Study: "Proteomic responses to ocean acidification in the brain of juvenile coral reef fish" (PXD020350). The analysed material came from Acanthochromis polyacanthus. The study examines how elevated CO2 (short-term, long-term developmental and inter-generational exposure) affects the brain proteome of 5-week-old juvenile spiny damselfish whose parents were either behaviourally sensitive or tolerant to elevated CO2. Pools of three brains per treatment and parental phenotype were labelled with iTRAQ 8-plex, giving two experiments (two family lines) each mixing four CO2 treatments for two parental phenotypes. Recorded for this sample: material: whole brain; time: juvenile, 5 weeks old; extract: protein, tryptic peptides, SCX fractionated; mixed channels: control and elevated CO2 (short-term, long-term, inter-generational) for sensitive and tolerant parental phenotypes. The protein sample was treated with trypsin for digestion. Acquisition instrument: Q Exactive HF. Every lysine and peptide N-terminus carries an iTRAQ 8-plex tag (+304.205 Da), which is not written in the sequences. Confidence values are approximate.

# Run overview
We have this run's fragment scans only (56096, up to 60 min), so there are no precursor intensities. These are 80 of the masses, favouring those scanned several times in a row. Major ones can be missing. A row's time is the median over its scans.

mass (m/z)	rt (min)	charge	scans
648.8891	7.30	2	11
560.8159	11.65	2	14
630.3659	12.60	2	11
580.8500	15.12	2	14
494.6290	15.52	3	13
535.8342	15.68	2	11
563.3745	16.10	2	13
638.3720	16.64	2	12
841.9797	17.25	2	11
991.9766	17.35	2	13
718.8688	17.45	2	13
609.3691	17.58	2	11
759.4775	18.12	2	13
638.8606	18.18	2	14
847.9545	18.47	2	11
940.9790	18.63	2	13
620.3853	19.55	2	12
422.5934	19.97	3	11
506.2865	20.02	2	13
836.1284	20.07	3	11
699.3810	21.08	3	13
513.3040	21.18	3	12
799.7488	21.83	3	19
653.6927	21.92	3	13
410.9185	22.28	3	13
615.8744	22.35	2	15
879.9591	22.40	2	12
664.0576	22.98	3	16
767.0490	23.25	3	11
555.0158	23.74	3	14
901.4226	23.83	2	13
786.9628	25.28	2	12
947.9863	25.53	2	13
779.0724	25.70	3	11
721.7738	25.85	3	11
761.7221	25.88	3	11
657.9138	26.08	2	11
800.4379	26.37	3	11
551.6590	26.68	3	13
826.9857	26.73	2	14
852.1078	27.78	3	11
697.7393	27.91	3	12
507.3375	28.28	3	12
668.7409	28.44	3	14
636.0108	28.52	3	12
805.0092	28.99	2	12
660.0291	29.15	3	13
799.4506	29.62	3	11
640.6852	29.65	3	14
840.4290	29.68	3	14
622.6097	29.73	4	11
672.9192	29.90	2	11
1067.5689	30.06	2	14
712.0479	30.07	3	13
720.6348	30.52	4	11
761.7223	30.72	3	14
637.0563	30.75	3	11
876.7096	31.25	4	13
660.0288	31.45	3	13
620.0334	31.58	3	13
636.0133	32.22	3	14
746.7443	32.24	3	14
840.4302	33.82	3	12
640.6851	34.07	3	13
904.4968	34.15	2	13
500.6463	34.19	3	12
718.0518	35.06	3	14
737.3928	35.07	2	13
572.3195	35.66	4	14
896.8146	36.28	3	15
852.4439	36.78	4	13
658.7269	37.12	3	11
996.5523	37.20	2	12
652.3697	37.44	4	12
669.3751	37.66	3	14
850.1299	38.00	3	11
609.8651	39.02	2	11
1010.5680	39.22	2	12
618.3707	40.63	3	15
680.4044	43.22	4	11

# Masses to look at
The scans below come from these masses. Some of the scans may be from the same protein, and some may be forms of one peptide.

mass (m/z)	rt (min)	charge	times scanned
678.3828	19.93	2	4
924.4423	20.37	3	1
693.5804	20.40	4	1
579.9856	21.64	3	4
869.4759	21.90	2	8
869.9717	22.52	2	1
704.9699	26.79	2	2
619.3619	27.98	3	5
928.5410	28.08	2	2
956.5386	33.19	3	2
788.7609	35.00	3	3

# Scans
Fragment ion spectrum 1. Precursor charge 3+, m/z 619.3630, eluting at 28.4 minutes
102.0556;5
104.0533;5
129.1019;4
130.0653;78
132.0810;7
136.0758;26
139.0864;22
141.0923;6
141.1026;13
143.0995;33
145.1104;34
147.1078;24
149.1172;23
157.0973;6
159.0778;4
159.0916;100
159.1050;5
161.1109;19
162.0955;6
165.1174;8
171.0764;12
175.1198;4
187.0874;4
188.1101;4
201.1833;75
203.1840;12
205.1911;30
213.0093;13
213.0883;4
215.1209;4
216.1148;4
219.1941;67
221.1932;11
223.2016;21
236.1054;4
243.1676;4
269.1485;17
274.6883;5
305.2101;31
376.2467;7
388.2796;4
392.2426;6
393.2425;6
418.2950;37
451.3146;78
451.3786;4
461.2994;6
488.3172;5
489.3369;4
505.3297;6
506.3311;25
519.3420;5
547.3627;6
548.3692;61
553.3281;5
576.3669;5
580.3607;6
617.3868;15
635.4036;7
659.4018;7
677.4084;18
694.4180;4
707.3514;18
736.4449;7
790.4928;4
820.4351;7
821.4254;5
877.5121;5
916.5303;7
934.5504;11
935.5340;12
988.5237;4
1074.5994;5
Assignment: LTGTLSGWTSPK
ID confidence: 99%
Ion assignments: {"159.09": "immonium W", "451.31": "y1", "548.37": "y2", "418.30": "b1", "305.21": "intact tag", "677.41": "b4", "617.39": "y3-H2O", "934.55": "b7", "659.40": "b4-H2O", "736.44": "y4", "635.40": "y3", "916.53": "b7-H2O", "274.69": "y2++", "519.34": "b2", "576.37": "b3", "877.51": "b6", "790.49": "b5"}

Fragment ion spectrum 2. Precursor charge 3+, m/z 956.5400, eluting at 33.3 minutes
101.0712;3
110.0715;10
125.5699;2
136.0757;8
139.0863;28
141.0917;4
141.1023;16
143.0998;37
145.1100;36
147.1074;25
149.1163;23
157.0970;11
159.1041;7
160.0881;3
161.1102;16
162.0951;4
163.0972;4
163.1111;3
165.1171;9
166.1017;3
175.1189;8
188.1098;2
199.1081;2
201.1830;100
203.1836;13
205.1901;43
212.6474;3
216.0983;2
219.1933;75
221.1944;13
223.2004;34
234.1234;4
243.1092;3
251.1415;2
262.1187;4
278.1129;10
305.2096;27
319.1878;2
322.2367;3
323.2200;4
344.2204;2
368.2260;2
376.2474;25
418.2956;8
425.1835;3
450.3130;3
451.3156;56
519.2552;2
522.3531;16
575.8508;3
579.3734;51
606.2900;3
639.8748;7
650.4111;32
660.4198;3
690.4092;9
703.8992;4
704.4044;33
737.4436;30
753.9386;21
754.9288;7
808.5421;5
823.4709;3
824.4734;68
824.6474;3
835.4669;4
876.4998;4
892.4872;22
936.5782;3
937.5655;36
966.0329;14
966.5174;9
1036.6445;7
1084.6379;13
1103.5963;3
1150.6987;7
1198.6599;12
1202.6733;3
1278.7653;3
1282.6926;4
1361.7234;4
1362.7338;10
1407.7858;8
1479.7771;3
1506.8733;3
Assignment: AKEVNQEVYNFLSSAGAK
ID confidence: 99%
Ion assignments: {"824.47": "y6", "451.32": "y1", "579.37": "y3", "937.57": "y7", "704.40": "b7++", "650.41": "y4", "737.44": "y5", "305.21": "intact tag", "376.25": "b1", "892.49": "b10++", "753.94": "b8++", "522.35": "y2", "966.03": "b11++", "1084.64": "y8", "1198.66": "y9", "278.11": "int. YN", "136.08": "immonium Y", "1407.79": "b7", "639.87": "b6++", "1150.70": "b5", "1036.64": "b4", "808.54": "b2", "1361.72": "y10", "262.12": "int. NF", "234.12": "int. NF-CO", "835.47": "b9++", "1278.77": "b6", "1506.87": "b8", "243.11": "int. NQ", "575.85": "b5++", "101.07": "immonium Q", "216.10": "int. SAG"}

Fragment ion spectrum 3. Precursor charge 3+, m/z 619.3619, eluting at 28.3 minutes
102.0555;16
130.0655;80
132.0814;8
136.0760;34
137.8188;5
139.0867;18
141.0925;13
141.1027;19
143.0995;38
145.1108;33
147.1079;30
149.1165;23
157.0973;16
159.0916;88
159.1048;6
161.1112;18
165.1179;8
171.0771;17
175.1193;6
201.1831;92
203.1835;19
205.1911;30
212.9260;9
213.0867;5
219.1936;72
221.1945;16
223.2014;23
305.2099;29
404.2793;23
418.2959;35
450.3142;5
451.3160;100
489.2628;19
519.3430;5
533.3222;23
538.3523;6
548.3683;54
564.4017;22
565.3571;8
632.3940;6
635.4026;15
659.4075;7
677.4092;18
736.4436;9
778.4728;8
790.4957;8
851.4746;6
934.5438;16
The same precursor as scan 1 and at about the same time. Shared peaks include that scan's b2, b4, b5, b7, y1, y2, y3 and y4.
Assignment: LTGTLSGWTSPK
ID confidence: 99%
Ion assignments: {"451.32": "y1", "159.09": "immonium W", "548.37": "y2", "418.30": "b1", "305.21": "intact tag", "677.41": "b4", "934.54": "b7", "635.40": "y3", "736.44": "y4", "790.50": "b5", "659.41": "b4-H2O", "519.34": "b2"}

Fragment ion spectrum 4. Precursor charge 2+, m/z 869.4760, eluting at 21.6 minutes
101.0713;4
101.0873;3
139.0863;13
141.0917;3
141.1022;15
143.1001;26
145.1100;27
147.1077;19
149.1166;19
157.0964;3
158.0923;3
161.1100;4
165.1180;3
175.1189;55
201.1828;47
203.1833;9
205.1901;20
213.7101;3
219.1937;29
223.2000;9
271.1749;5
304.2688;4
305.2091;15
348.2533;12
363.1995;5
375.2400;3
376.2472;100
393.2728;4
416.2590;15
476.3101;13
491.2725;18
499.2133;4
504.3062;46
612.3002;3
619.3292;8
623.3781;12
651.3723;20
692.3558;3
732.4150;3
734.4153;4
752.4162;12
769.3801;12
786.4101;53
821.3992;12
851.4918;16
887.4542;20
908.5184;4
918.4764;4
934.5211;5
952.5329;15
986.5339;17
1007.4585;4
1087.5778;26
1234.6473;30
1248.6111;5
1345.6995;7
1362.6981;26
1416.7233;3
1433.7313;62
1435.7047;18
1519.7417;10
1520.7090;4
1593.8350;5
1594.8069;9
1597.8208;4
Assignment: AQFTVTPGSEQIR
ID confidence: 99%
Ion assignments: {"376.25": "b1", "1433.73": "b11-NH3", "175.12": "y1", "786.41": "y7", "504.31": "b2", "1234.65": "y11", "1362.70": "y12", "1087.58": "y10", "887.45": "y8", "651.37": "b3", "986.53": "y9", "851.49": "b5", "305.21": "intact tag", "416.26": "y3", "952.53": "b6", "476.31": "a2", "348.25": "a1", "623.38": "a3", "769.38": "y7-NH3", "752.42": "b4", "934.52": "b6-H2O", "271.17": "y2-NH3", "734.42": "b4-H2O", "101.07": "immonium Q", "499.21": "int. PGSEQ", "158.09": "y1-NH3", "612.30": "int. PGSEQI"}
Likely co-fragmented peptide: ADQIADESLESTR (2+), giving y3 363.20, b2 491.27, b3 619.33, y6 692.36, b4 732.42, y7 821.40, b6 918.48, y9 1007.46

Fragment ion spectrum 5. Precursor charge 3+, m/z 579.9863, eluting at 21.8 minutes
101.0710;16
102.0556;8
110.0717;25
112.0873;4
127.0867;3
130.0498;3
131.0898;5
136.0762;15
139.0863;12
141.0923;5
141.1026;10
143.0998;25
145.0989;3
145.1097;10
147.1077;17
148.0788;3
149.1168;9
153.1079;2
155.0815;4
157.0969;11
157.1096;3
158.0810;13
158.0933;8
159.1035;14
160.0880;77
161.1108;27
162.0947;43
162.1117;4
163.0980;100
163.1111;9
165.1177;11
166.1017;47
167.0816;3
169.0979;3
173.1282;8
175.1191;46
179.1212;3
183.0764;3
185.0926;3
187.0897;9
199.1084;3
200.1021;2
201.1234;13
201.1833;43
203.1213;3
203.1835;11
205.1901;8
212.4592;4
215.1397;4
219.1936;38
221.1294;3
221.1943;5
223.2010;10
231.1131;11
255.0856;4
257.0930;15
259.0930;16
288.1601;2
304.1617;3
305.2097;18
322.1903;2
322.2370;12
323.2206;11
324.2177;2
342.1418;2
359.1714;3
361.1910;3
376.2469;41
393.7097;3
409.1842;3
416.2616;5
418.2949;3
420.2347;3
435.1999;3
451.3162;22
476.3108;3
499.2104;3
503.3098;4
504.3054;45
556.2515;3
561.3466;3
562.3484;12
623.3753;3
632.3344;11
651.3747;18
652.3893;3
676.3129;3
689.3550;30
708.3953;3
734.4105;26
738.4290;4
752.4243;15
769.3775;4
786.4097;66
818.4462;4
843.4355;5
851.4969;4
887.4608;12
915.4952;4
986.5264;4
Same neutral mass as scan 4, in a different charge state and at about the same time. Shared peaks include scan 4's b3, b4, b5, y1, y3, y7, y8 and y9.
Assignment: AQFTVTPGSEQIR
ID confidence: 99%
Ion assignments: {"786.41": "y7", "175.12": "y1", "504.31": "b2", "376.25": "b1", "689.36": "y6", "734.41": "b4-H2O", "651.37": "b3", "101.07": "immonium Q", "752.42": "b4", "887.46": "y8", "632.33": "y5", "102.06": "immonium E", "158.09": "y1-NH3", "416.26": "y3", "769.38": "y7-NH3", "851.50": "b5", "112.09": "immonium R-NH3", "986.53": "y9", "393.71": "y7++", "623.38": "a3", "476.31": "a2", "157.11": "y1-H2O"}

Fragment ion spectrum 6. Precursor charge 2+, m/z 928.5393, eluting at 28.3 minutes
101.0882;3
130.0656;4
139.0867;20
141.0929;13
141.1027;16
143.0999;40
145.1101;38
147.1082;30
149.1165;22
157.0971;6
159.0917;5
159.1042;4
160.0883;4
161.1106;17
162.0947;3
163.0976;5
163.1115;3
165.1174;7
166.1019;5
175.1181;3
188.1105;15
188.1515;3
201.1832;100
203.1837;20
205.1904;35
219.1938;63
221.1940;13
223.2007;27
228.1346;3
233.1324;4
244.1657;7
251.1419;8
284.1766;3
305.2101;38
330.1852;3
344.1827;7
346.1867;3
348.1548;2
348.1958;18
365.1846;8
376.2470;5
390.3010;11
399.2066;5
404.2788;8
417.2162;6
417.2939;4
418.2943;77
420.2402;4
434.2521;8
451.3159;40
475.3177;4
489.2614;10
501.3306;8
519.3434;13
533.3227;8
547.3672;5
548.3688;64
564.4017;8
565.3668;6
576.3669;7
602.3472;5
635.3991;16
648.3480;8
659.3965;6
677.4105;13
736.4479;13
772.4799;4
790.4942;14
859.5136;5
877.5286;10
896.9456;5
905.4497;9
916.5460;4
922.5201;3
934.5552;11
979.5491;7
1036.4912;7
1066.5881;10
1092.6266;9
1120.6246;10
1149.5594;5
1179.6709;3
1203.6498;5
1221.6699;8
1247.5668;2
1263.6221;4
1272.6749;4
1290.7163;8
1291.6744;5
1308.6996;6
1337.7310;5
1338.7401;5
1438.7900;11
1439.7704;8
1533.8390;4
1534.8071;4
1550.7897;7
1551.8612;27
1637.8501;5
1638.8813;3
Same neutral mass as scan 3, in a different charge state and at about the same time. Recurring here: that scan's b2, b4, b5, b7, y1, y2, y3 and y4.
Assignment: LTGTLSGWTSPK
ID confidence: 99%
Ion assignments: {"418.29": "b1", "548.37": "y2", "451.32": "y1", "305.21": "intact tag", "635.40": "y3", "790.49": "b5", "736.45": "y4", "519.34": "b2", "677.41": "b4", "390.30": "a1", "1438.79": "y11", "934.56": "b7", "1120.62": "b8", "877.53": "b6", "1066.59": "y7", "1092.63": "a8", "501.33": "b2-H2O", "1221.67": "b9", "576.37": "b3", "979.55": "y6", "1308.70": "b10", "659.40": "b4-H2O", "1338.74": "y10 M+1", "1337.73": "y10", "859.51": "b6-H2O", "159.09": "immonium W", "1203.65": "b9-H2O", "916.55": "b7-H2O", "772.48": "b5-H2O", "1179.67": "y8", "922.52": "y5"}

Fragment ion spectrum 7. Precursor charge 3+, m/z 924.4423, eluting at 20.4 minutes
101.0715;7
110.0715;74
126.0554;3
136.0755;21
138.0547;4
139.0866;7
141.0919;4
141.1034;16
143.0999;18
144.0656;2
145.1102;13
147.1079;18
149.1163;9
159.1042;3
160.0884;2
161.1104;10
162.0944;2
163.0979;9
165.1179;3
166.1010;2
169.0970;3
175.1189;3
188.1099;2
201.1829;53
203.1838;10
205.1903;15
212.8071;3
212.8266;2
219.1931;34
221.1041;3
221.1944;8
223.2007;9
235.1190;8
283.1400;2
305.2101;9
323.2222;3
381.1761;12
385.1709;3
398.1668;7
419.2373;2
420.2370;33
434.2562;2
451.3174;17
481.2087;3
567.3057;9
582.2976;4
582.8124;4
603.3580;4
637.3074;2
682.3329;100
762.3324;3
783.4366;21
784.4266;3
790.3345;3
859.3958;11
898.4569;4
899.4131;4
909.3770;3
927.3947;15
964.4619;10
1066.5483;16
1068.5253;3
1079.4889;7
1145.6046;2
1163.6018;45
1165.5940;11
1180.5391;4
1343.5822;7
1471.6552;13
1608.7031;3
Assignment: DFDPGQDTYQHPPADGSGMK
ID confidence: 99%
Ion assignments: {"682.33": "b3", "110.07": "immonium H", "1163.60": "y9", "420.24": "b1", "136.08": "immonium Y", "783.44": "y5", "451.32": "y1", "1066.55": "y8", "141.10": "int. PA-CO", "1471.66": "b10", "381.18": "int. PPAD", "964.46": "b6", "305.21": "intact tag", "567.31": "b2", "235.12": "int. HP", "1343.58": "b9", "398.17": "int. DPGQ", "1079.49": "b7", "101.07": "immonium Q", "582.30": "y9++", "1180.54": "b8", "898.46": "y6", "169.10": "int. PA", "1608.70": "b11", "283.14": "int. PGQ"}

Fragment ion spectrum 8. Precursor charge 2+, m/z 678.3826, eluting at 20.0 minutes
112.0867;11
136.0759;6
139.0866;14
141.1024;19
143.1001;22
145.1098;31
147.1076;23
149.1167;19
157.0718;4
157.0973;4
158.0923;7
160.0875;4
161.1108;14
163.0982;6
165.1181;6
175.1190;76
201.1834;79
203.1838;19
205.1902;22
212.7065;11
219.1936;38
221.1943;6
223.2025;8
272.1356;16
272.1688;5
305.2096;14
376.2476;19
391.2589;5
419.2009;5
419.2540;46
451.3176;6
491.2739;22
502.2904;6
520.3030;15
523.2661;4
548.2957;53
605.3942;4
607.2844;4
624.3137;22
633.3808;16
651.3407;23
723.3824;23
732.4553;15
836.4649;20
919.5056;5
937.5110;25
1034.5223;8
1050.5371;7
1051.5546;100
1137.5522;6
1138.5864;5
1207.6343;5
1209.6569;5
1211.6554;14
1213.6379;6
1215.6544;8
Assignment: NTIVTSFNR
ID confidence: 99%
Ion assignments: {"175.12": "y1", "419.25": "b1", "937.51": "y8", "723.38": "y6", "624.31": "y5", "836.46": "y7", "272.14": "y2-NH3", "633.38": "b3", "520.30": "b2", "732.46": "b4", "112.09": "immonium R-NH3", "158.09": "y1-NH3", "502.29": "b2-H2O", "391.26": "a1", "919.51": "y8-H2O", "419.20": "y3-NH3", "523.27": "y4", "605.39": "a3", "607.28": "y5-NH3"}

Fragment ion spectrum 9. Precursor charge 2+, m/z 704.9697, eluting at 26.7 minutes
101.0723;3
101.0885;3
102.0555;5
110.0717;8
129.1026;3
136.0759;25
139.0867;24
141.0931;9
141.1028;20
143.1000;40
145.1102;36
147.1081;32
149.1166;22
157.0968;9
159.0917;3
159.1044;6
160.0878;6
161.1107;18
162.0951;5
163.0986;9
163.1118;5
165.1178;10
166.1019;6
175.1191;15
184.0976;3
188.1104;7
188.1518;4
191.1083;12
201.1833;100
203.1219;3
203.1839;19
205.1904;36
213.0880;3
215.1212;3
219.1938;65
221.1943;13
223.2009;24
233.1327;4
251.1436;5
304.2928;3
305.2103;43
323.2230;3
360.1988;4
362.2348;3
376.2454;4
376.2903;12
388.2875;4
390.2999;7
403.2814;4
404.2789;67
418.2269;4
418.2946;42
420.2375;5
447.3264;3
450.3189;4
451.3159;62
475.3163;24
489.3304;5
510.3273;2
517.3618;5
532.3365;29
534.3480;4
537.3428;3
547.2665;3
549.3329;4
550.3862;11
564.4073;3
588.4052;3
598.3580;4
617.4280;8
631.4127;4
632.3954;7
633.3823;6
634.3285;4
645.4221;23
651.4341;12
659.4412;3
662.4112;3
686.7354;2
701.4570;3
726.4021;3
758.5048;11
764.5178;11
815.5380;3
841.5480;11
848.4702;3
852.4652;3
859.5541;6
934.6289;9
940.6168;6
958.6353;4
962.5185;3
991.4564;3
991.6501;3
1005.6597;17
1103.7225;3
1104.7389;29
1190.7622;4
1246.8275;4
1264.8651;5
Assignment: VAGILTVK
ID confidence: 99%
Ion assignments: {"404.28": "b1", "451.32": "y1", "305.21": "intact tag", "532.34": "b3", "475.32": "b2", "645.42": "b4", "1005.66": "y7", "376.29": "a1", "651.43": "y3", "758.50": "b5", "764.52": "y4", "841.55": "b6-H2O", "550.39": "y2", "934.63": "y6", "617.43": "a4", "859.55": "b6", "940.62": "b7-H2O", "958.64": "b7", "447.33": "a2"}

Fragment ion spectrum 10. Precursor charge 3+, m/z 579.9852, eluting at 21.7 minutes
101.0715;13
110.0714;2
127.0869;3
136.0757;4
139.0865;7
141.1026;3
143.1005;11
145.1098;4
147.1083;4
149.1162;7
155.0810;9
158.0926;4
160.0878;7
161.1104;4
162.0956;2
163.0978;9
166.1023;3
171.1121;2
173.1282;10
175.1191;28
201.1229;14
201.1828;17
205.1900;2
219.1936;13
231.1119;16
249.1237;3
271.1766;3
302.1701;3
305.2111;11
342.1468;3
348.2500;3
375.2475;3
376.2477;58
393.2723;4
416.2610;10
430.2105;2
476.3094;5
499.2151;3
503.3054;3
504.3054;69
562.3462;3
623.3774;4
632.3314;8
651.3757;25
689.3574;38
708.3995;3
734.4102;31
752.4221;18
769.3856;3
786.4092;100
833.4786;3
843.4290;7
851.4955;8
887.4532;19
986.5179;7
The same precursor as scan 5 and at about the same time. Shared peaks include scan 5's b5, y1, y3, y5, y6, y7, y8 and y9.
Assignment: AQFTVTPGSEQIR
ID confidence: 99%
Ion assignments: {"786.41": "y7", "504.31": "b2", "376.25": "b1", "689.36": "y6", "734.41": "b4-H2O", "175.12": "y1", "651.38": "b3", "887.45": "y8", "752.42": "b4", "231.11": "int. FT-H2O", "201.12": "int. TV", "101.07": "immonium Q", "305.21": "intact tag", "416.26": "y3", "173.13": "int. TV-CO", "155.08": "int. PG", "851.50": "b5", "632.33": "y5", "986.52": "y9", "476.31": "a2", "623.38": "a3", "158.09": "y1-NH3", "249.12": "int. FT", "271.18": "y2-NH3", "833.48": "b5-H2O", "769.39": "y7-NH3", "499.22": "int. PGSEQ", "302.17": "int. TVT", "348.25": "a1", "127.09": "int. PG-CO"}

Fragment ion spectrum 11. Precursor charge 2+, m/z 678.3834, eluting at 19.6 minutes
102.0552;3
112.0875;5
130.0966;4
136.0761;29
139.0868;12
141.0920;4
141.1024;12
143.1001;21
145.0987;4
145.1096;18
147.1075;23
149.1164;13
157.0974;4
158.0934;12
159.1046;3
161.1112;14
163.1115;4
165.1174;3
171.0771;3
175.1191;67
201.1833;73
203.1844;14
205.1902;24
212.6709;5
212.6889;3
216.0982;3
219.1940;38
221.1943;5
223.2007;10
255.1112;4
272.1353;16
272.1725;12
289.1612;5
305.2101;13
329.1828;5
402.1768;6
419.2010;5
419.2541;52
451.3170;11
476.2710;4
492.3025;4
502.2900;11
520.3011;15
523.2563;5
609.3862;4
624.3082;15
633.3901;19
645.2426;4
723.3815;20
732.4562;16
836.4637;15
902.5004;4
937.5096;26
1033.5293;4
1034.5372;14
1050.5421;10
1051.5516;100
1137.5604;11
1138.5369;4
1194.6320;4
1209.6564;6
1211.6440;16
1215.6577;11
Same precursor as scan 8 and at about the same time. Shared peaks include that scan's b3, b4, y1, y4, y5, y6, y7 and y8.
Assignment: NTIVTSFNR
ID confidence: 99%
Ion assignments: {"175.12": "y1", "419.25": "b1", "937.51": "y8", "723.38": "y6", "633.39": "b3", "272.14": "y2-NH3", "732.46": "b4", "520.30": "b2", "836.46": "y7", "624.31": "y5", "305.21": "intact tag", "158.09": "y1-NH3", "502.29": "b2-H2O", "289.16": "y2", "523.26": "y4", "419.20": "y3-NH3", "112.09": "immonium R-NH3", "492.30": "a2"}

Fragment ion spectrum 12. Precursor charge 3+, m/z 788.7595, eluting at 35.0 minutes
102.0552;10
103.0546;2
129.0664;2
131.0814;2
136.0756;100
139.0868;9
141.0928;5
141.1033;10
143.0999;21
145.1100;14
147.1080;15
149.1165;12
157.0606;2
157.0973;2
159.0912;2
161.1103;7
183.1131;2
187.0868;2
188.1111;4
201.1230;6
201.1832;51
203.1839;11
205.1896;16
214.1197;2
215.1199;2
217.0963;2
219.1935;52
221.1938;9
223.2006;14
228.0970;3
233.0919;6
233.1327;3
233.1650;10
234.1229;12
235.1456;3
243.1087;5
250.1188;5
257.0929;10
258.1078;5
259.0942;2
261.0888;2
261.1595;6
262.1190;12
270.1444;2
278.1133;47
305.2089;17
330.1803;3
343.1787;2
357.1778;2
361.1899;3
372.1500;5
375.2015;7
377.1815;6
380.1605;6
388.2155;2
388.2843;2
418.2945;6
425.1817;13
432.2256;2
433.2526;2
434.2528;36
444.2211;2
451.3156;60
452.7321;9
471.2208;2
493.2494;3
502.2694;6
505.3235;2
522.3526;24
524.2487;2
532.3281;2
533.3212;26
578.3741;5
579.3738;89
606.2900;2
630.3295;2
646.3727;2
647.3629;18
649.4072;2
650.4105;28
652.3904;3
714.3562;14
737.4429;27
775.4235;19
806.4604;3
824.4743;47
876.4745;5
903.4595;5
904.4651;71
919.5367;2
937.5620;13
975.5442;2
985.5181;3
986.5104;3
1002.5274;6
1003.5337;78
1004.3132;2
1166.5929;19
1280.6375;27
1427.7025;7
Compared with scan 2, this peptide measures about 503.34 Da lighter. The peaks in common include that scan's y1, y2, y3, y4, y5, y6 and y7. Shifted by that mass: scan 2's b5 to 647.36 (b3 here), b6 to 775.42 (b4 here), b7 to 904.47 (b5 here), b8 to 1003.53 (b6 here).
Assignment: EVNQEVYNFLSSAGAK
ID confidence: 99%
Ion assignments: {"136.08": "immonium Y", "579.37": "y3", "1003.53": "b6", "904.47": "b5", "451.32": "y1", "824.47": "y6", "278.11": "int. YN", "434.25": "b1", "650.41": "y4", "1280.64": "b8", "737.44": "y5", "533.32": "b2", "522.35": "y2", "775.42": "b4", "1166.59": "b7", "647.36": "b3", "305.21": "intact tag", "937.56": "y7", "425.18": "int. YNF", "234.12": "int. NF-CO", "262.12": "int. NF", "233.17": "int. FL-CO", "102.06": "immonium E", "1427.70": "b9", "375.20": "int. NFL", "261.16": "int. FL", "201.12": "int. LS", "377.18": "int. VYN", "876.47": "a5", "258.11": "int. QE", "372.15": "int. NQE", "250.12": "int. YN-CO", "243.11": "int. NQ", "806.46": "y6-H2O", "986.51": "b6-NH3", "985.52": "b6-H2O", "524.25": "int. VYNF", "357.18": "int. QEV", "471.22": "int. VNQE", "183.11": "int. LS-H2O", "505.32": "a2", "214.12": "int. VN", "129.07": "int. AG"}

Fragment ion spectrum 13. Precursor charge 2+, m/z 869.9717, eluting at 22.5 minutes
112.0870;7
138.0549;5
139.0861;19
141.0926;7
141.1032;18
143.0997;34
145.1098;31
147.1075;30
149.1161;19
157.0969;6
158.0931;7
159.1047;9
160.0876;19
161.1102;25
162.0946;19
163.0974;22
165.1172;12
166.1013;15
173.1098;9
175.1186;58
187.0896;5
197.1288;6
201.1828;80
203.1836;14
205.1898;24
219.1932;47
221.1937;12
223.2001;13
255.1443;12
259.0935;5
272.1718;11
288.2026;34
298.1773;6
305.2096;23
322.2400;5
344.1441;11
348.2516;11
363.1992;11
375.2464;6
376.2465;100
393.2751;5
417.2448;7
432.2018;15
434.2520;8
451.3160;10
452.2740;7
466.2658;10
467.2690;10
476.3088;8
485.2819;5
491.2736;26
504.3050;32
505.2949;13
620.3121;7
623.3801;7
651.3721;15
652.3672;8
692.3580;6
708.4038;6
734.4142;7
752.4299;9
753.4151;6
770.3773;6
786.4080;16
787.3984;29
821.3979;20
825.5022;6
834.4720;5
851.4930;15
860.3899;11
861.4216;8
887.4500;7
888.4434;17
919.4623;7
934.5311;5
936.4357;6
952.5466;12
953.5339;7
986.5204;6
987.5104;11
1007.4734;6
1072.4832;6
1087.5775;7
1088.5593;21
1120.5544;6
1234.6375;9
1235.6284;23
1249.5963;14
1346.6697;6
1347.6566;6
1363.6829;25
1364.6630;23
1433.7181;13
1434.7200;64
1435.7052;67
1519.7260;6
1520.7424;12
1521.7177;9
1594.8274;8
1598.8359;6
Against scan 4, the neutral mass is about 0.99 Da heavier. Recurring here: that scan's b1, b2, b3, b4, b5, b6 and y1. Shifted by that mass: that scan's y3 to 417.24, y7 to 787.40, y8 to 888.44, y9 to 987.51, y10 to 1088.56.
Assignment: AQFTVTPGSEQ(deam)IR
ID confidence: 99%
Ion assignments: {"376.25": "b1", "1434.72": "b11-NH3", "175.12": "y1", "288.20": "y2", "504.31": "b2", "787.40": "y7", "1363.68": "y12", "1235.63": "y11", "1088.56": "y10", "888.44": "y8", "851.49": "b5", "651.37": "b3", "1433.72": "b11-H2O", "952.55": "b6", "987.51": "y9", "348.25": "a1", "752.43": "b4", "476.31": "a2", "158.09": "y1-NH3", "623.38": "a3", "734.41": "b4-H2O", "417.24": "y3", "112.09": "immonium R-NH3", "1346.67": "y12-NH3", "298.18": "int. VTP", "834.47": "b5-NH3", "934.53": "b6-H2O"}

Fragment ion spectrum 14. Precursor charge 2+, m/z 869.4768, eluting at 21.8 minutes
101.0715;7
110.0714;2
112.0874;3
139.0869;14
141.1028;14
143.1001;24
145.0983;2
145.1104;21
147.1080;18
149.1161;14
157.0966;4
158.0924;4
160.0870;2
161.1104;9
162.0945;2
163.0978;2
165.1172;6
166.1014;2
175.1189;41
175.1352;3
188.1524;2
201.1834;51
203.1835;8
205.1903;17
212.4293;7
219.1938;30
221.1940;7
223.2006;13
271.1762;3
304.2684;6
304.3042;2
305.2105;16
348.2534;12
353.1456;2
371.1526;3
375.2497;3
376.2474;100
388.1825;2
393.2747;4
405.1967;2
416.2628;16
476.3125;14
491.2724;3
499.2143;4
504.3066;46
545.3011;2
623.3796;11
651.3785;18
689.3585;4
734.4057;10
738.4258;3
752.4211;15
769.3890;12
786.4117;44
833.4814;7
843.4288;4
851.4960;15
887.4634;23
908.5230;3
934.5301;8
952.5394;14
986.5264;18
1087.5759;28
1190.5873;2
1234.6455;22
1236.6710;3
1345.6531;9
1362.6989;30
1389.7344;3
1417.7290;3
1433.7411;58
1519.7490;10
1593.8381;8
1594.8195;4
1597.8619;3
Same precursor as scan 4 and at about the same time. The peaks in common include that scan's y1, y3, y7, y8, y9, y10, y11 and y12.
Assignment: AQFTVTPGSEQIR
ID confidence: 99%
Ion assignments: {"376.25": "b1", "1433.74": "b11-NH3", "504.31": "b2", "786.41": "y7", "175.12": "y1", "1362.70": "y12", "1087.58": "y10", "887.46": "y8", "1234.65": "y11", "986.53": "y9", "651.38": "b3", "305.21": "intact tag", "416.26": "y3", "752.42": "b4", "851.50": "b5", "952.54": "b6", "476.31": "a2", "769.39": "y7-NH3", "348.25": "a1", "623.38": "a3", "734.41": "b4-H2O", "934.53": "b6-H2O", "833.48": "b5-H2O", "101.07": "immonium Q", "158.09": "y1-NH3", "689.36": "y6", "499.21": "int. PGSEQ", "112.09": "immonium R-NH3", "271.18": "y2-NH3", "545.30": "y4"}

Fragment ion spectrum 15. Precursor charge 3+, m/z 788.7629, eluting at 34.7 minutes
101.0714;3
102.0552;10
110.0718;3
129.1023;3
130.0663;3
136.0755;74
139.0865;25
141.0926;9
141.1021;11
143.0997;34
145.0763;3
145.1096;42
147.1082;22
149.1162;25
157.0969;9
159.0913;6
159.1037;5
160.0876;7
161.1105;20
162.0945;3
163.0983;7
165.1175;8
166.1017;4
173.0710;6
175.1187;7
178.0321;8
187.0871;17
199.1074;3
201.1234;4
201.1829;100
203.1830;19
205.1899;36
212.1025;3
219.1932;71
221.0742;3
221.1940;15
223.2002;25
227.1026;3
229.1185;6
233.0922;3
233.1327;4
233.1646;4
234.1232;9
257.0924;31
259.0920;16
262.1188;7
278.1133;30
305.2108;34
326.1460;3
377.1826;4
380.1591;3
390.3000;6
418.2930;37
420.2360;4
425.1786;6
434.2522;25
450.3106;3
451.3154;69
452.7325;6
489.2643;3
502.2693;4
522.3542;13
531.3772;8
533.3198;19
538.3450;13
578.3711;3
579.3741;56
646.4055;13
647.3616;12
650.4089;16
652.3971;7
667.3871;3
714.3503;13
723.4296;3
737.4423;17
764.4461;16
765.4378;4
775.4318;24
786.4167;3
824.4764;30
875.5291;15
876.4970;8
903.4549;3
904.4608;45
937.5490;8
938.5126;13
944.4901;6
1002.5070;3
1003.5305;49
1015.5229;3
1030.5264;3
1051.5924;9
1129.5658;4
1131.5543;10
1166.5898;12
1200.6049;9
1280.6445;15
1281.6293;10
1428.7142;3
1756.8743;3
Same precursor as scan 12 and at about the same time. The peaks in common include that scan's b8, y1, y2, y3, y4, y5, y6 and y7.
Assignment: EVNQEVYNFLSSAGAK
ID confidence: 99%
Ion assignments: {"136.08": "immonium Y", "451.32": "y1", "579.37": "y3", "1003.53": "b6", "904.46": "b5", "305.21": "intact tag", "824.48": "y6", "434.25": "b1", "533.32": "b2", "737.44": "y5", "650.41": "y4", "1280.64": "b8", "522.35": "y2", "647.36": "b3", "1166.59": "b7", "102.06": "immonium E", "937.55": "y7", "425.18": "int. YNF", "377.18": "int. VYN", "101.07": "immonium Q", "786.42": "y12-H2O++"}

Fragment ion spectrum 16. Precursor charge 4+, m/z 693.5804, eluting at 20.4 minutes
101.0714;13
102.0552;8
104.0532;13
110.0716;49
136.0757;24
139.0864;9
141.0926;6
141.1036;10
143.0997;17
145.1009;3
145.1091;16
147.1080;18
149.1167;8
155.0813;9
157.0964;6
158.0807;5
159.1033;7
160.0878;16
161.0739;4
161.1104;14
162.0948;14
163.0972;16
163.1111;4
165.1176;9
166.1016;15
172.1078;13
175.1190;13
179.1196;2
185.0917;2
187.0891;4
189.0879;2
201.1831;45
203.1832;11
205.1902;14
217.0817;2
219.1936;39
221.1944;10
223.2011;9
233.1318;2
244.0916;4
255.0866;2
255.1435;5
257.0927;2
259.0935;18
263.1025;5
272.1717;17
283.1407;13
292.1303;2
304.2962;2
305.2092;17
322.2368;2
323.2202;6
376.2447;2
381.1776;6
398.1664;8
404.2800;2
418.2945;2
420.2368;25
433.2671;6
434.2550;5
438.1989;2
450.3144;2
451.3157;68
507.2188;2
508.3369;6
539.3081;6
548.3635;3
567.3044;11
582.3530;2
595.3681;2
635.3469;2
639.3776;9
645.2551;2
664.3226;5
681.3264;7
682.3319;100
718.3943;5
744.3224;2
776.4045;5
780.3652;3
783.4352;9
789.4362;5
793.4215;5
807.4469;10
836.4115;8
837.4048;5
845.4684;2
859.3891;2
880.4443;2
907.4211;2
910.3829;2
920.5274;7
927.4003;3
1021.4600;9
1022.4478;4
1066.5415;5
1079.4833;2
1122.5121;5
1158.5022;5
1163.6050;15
The same neutral mass as scan 7, in a different charge state and at about the same time. Shared peaks include scan 7's b1, b2, b3, b7, y1, y5, y8 and y9.
Assignment: DFDPGQDTYQHPPADGSGMK
ID confidence: 90%
Ion assignments: {"682.33": "b3", "451.32": "y1", "110.07": "immonium H", "420.24": "b1", "136.08": "immonium Y", "305.21": "intact tag", "1163.61": "y9", "283.14": "int. PGQ", "104.05": "immonium M", "101.07": "immonium Q", "567.30": "b2", "639.38": "y3", "783.44": "y5", "398.17": "int. DPGQ", "836.41": "b5", "539.31": "a2", "381.18": "int. PPAD", "664.32": "b3-H2O", "1066.54": "y8", "244.09": "int. ADG", "582.35": "y2", "1079.48": "b7", "880.44": "y6-H2O", "438.20": "int. PPADG"}

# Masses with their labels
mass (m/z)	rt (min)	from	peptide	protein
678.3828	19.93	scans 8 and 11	NTIVTSFNR	Aconitate hydratase, mitochondrial (A0A3Q1FFW7)
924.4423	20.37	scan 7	DFDPGQDTYQHPPADGSGMK	Aconitate hydratase, mitochondrial (A0A3Q1FFW7)
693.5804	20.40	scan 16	DFDPGQDTYQHPPADGSGMK	Aconitate hydratase, mitochondrial (A0A3Q1FFW7)
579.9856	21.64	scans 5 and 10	AQFTVTPGSEQIR	Aconitate hydratase, mitochondrial (A0A3Q1FFW7)
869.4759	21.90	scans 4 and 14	AQFTVTPGSEQIR	Aconitate hydratase, mitochondrial (A0A3Q1FFW7)
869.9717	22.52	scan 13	AQFTVTPGSEQ(deam)IR	Aconitate hydratase, mitochondrial (A0A3Q1FFW7)
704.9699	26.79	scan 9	VAGILTVK	Aconitate hydratase, mitochondrial (A0A3Q1FFW7)
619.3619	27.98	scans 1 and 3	LTGTLSGWTSPK	Aconitate hydratase, mitochondrial (A0A3Q1FFW7)
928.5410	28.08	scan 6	LTGTLSGWTSPK	Aconitate hydratase, mitochondrial (A0A3Q1FFW7)
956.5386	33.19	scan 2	AKEVNQEVYNFLSSAGAK	Aconitate hydratase, mitochondrial (A0A3Q1FFW7)
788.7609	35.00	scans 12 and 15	EVNQEVYNFLSSAGAK	Aconitate hydratase, mitochondrial (A0A3Q1FFW7)

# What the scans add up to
- Scans 1, 2, 3, 4, 5, 6, 7, 8, 9, 10, 11, 12, 13, 14, 15 and 16: 7 peptides of Aconitate hydratase, mitochondrial (A0A3Q1FFW7). These scans cover residues 145-162, 236-247, 253-260, 414-426, 468-476 and 538-557 of its 782 residues.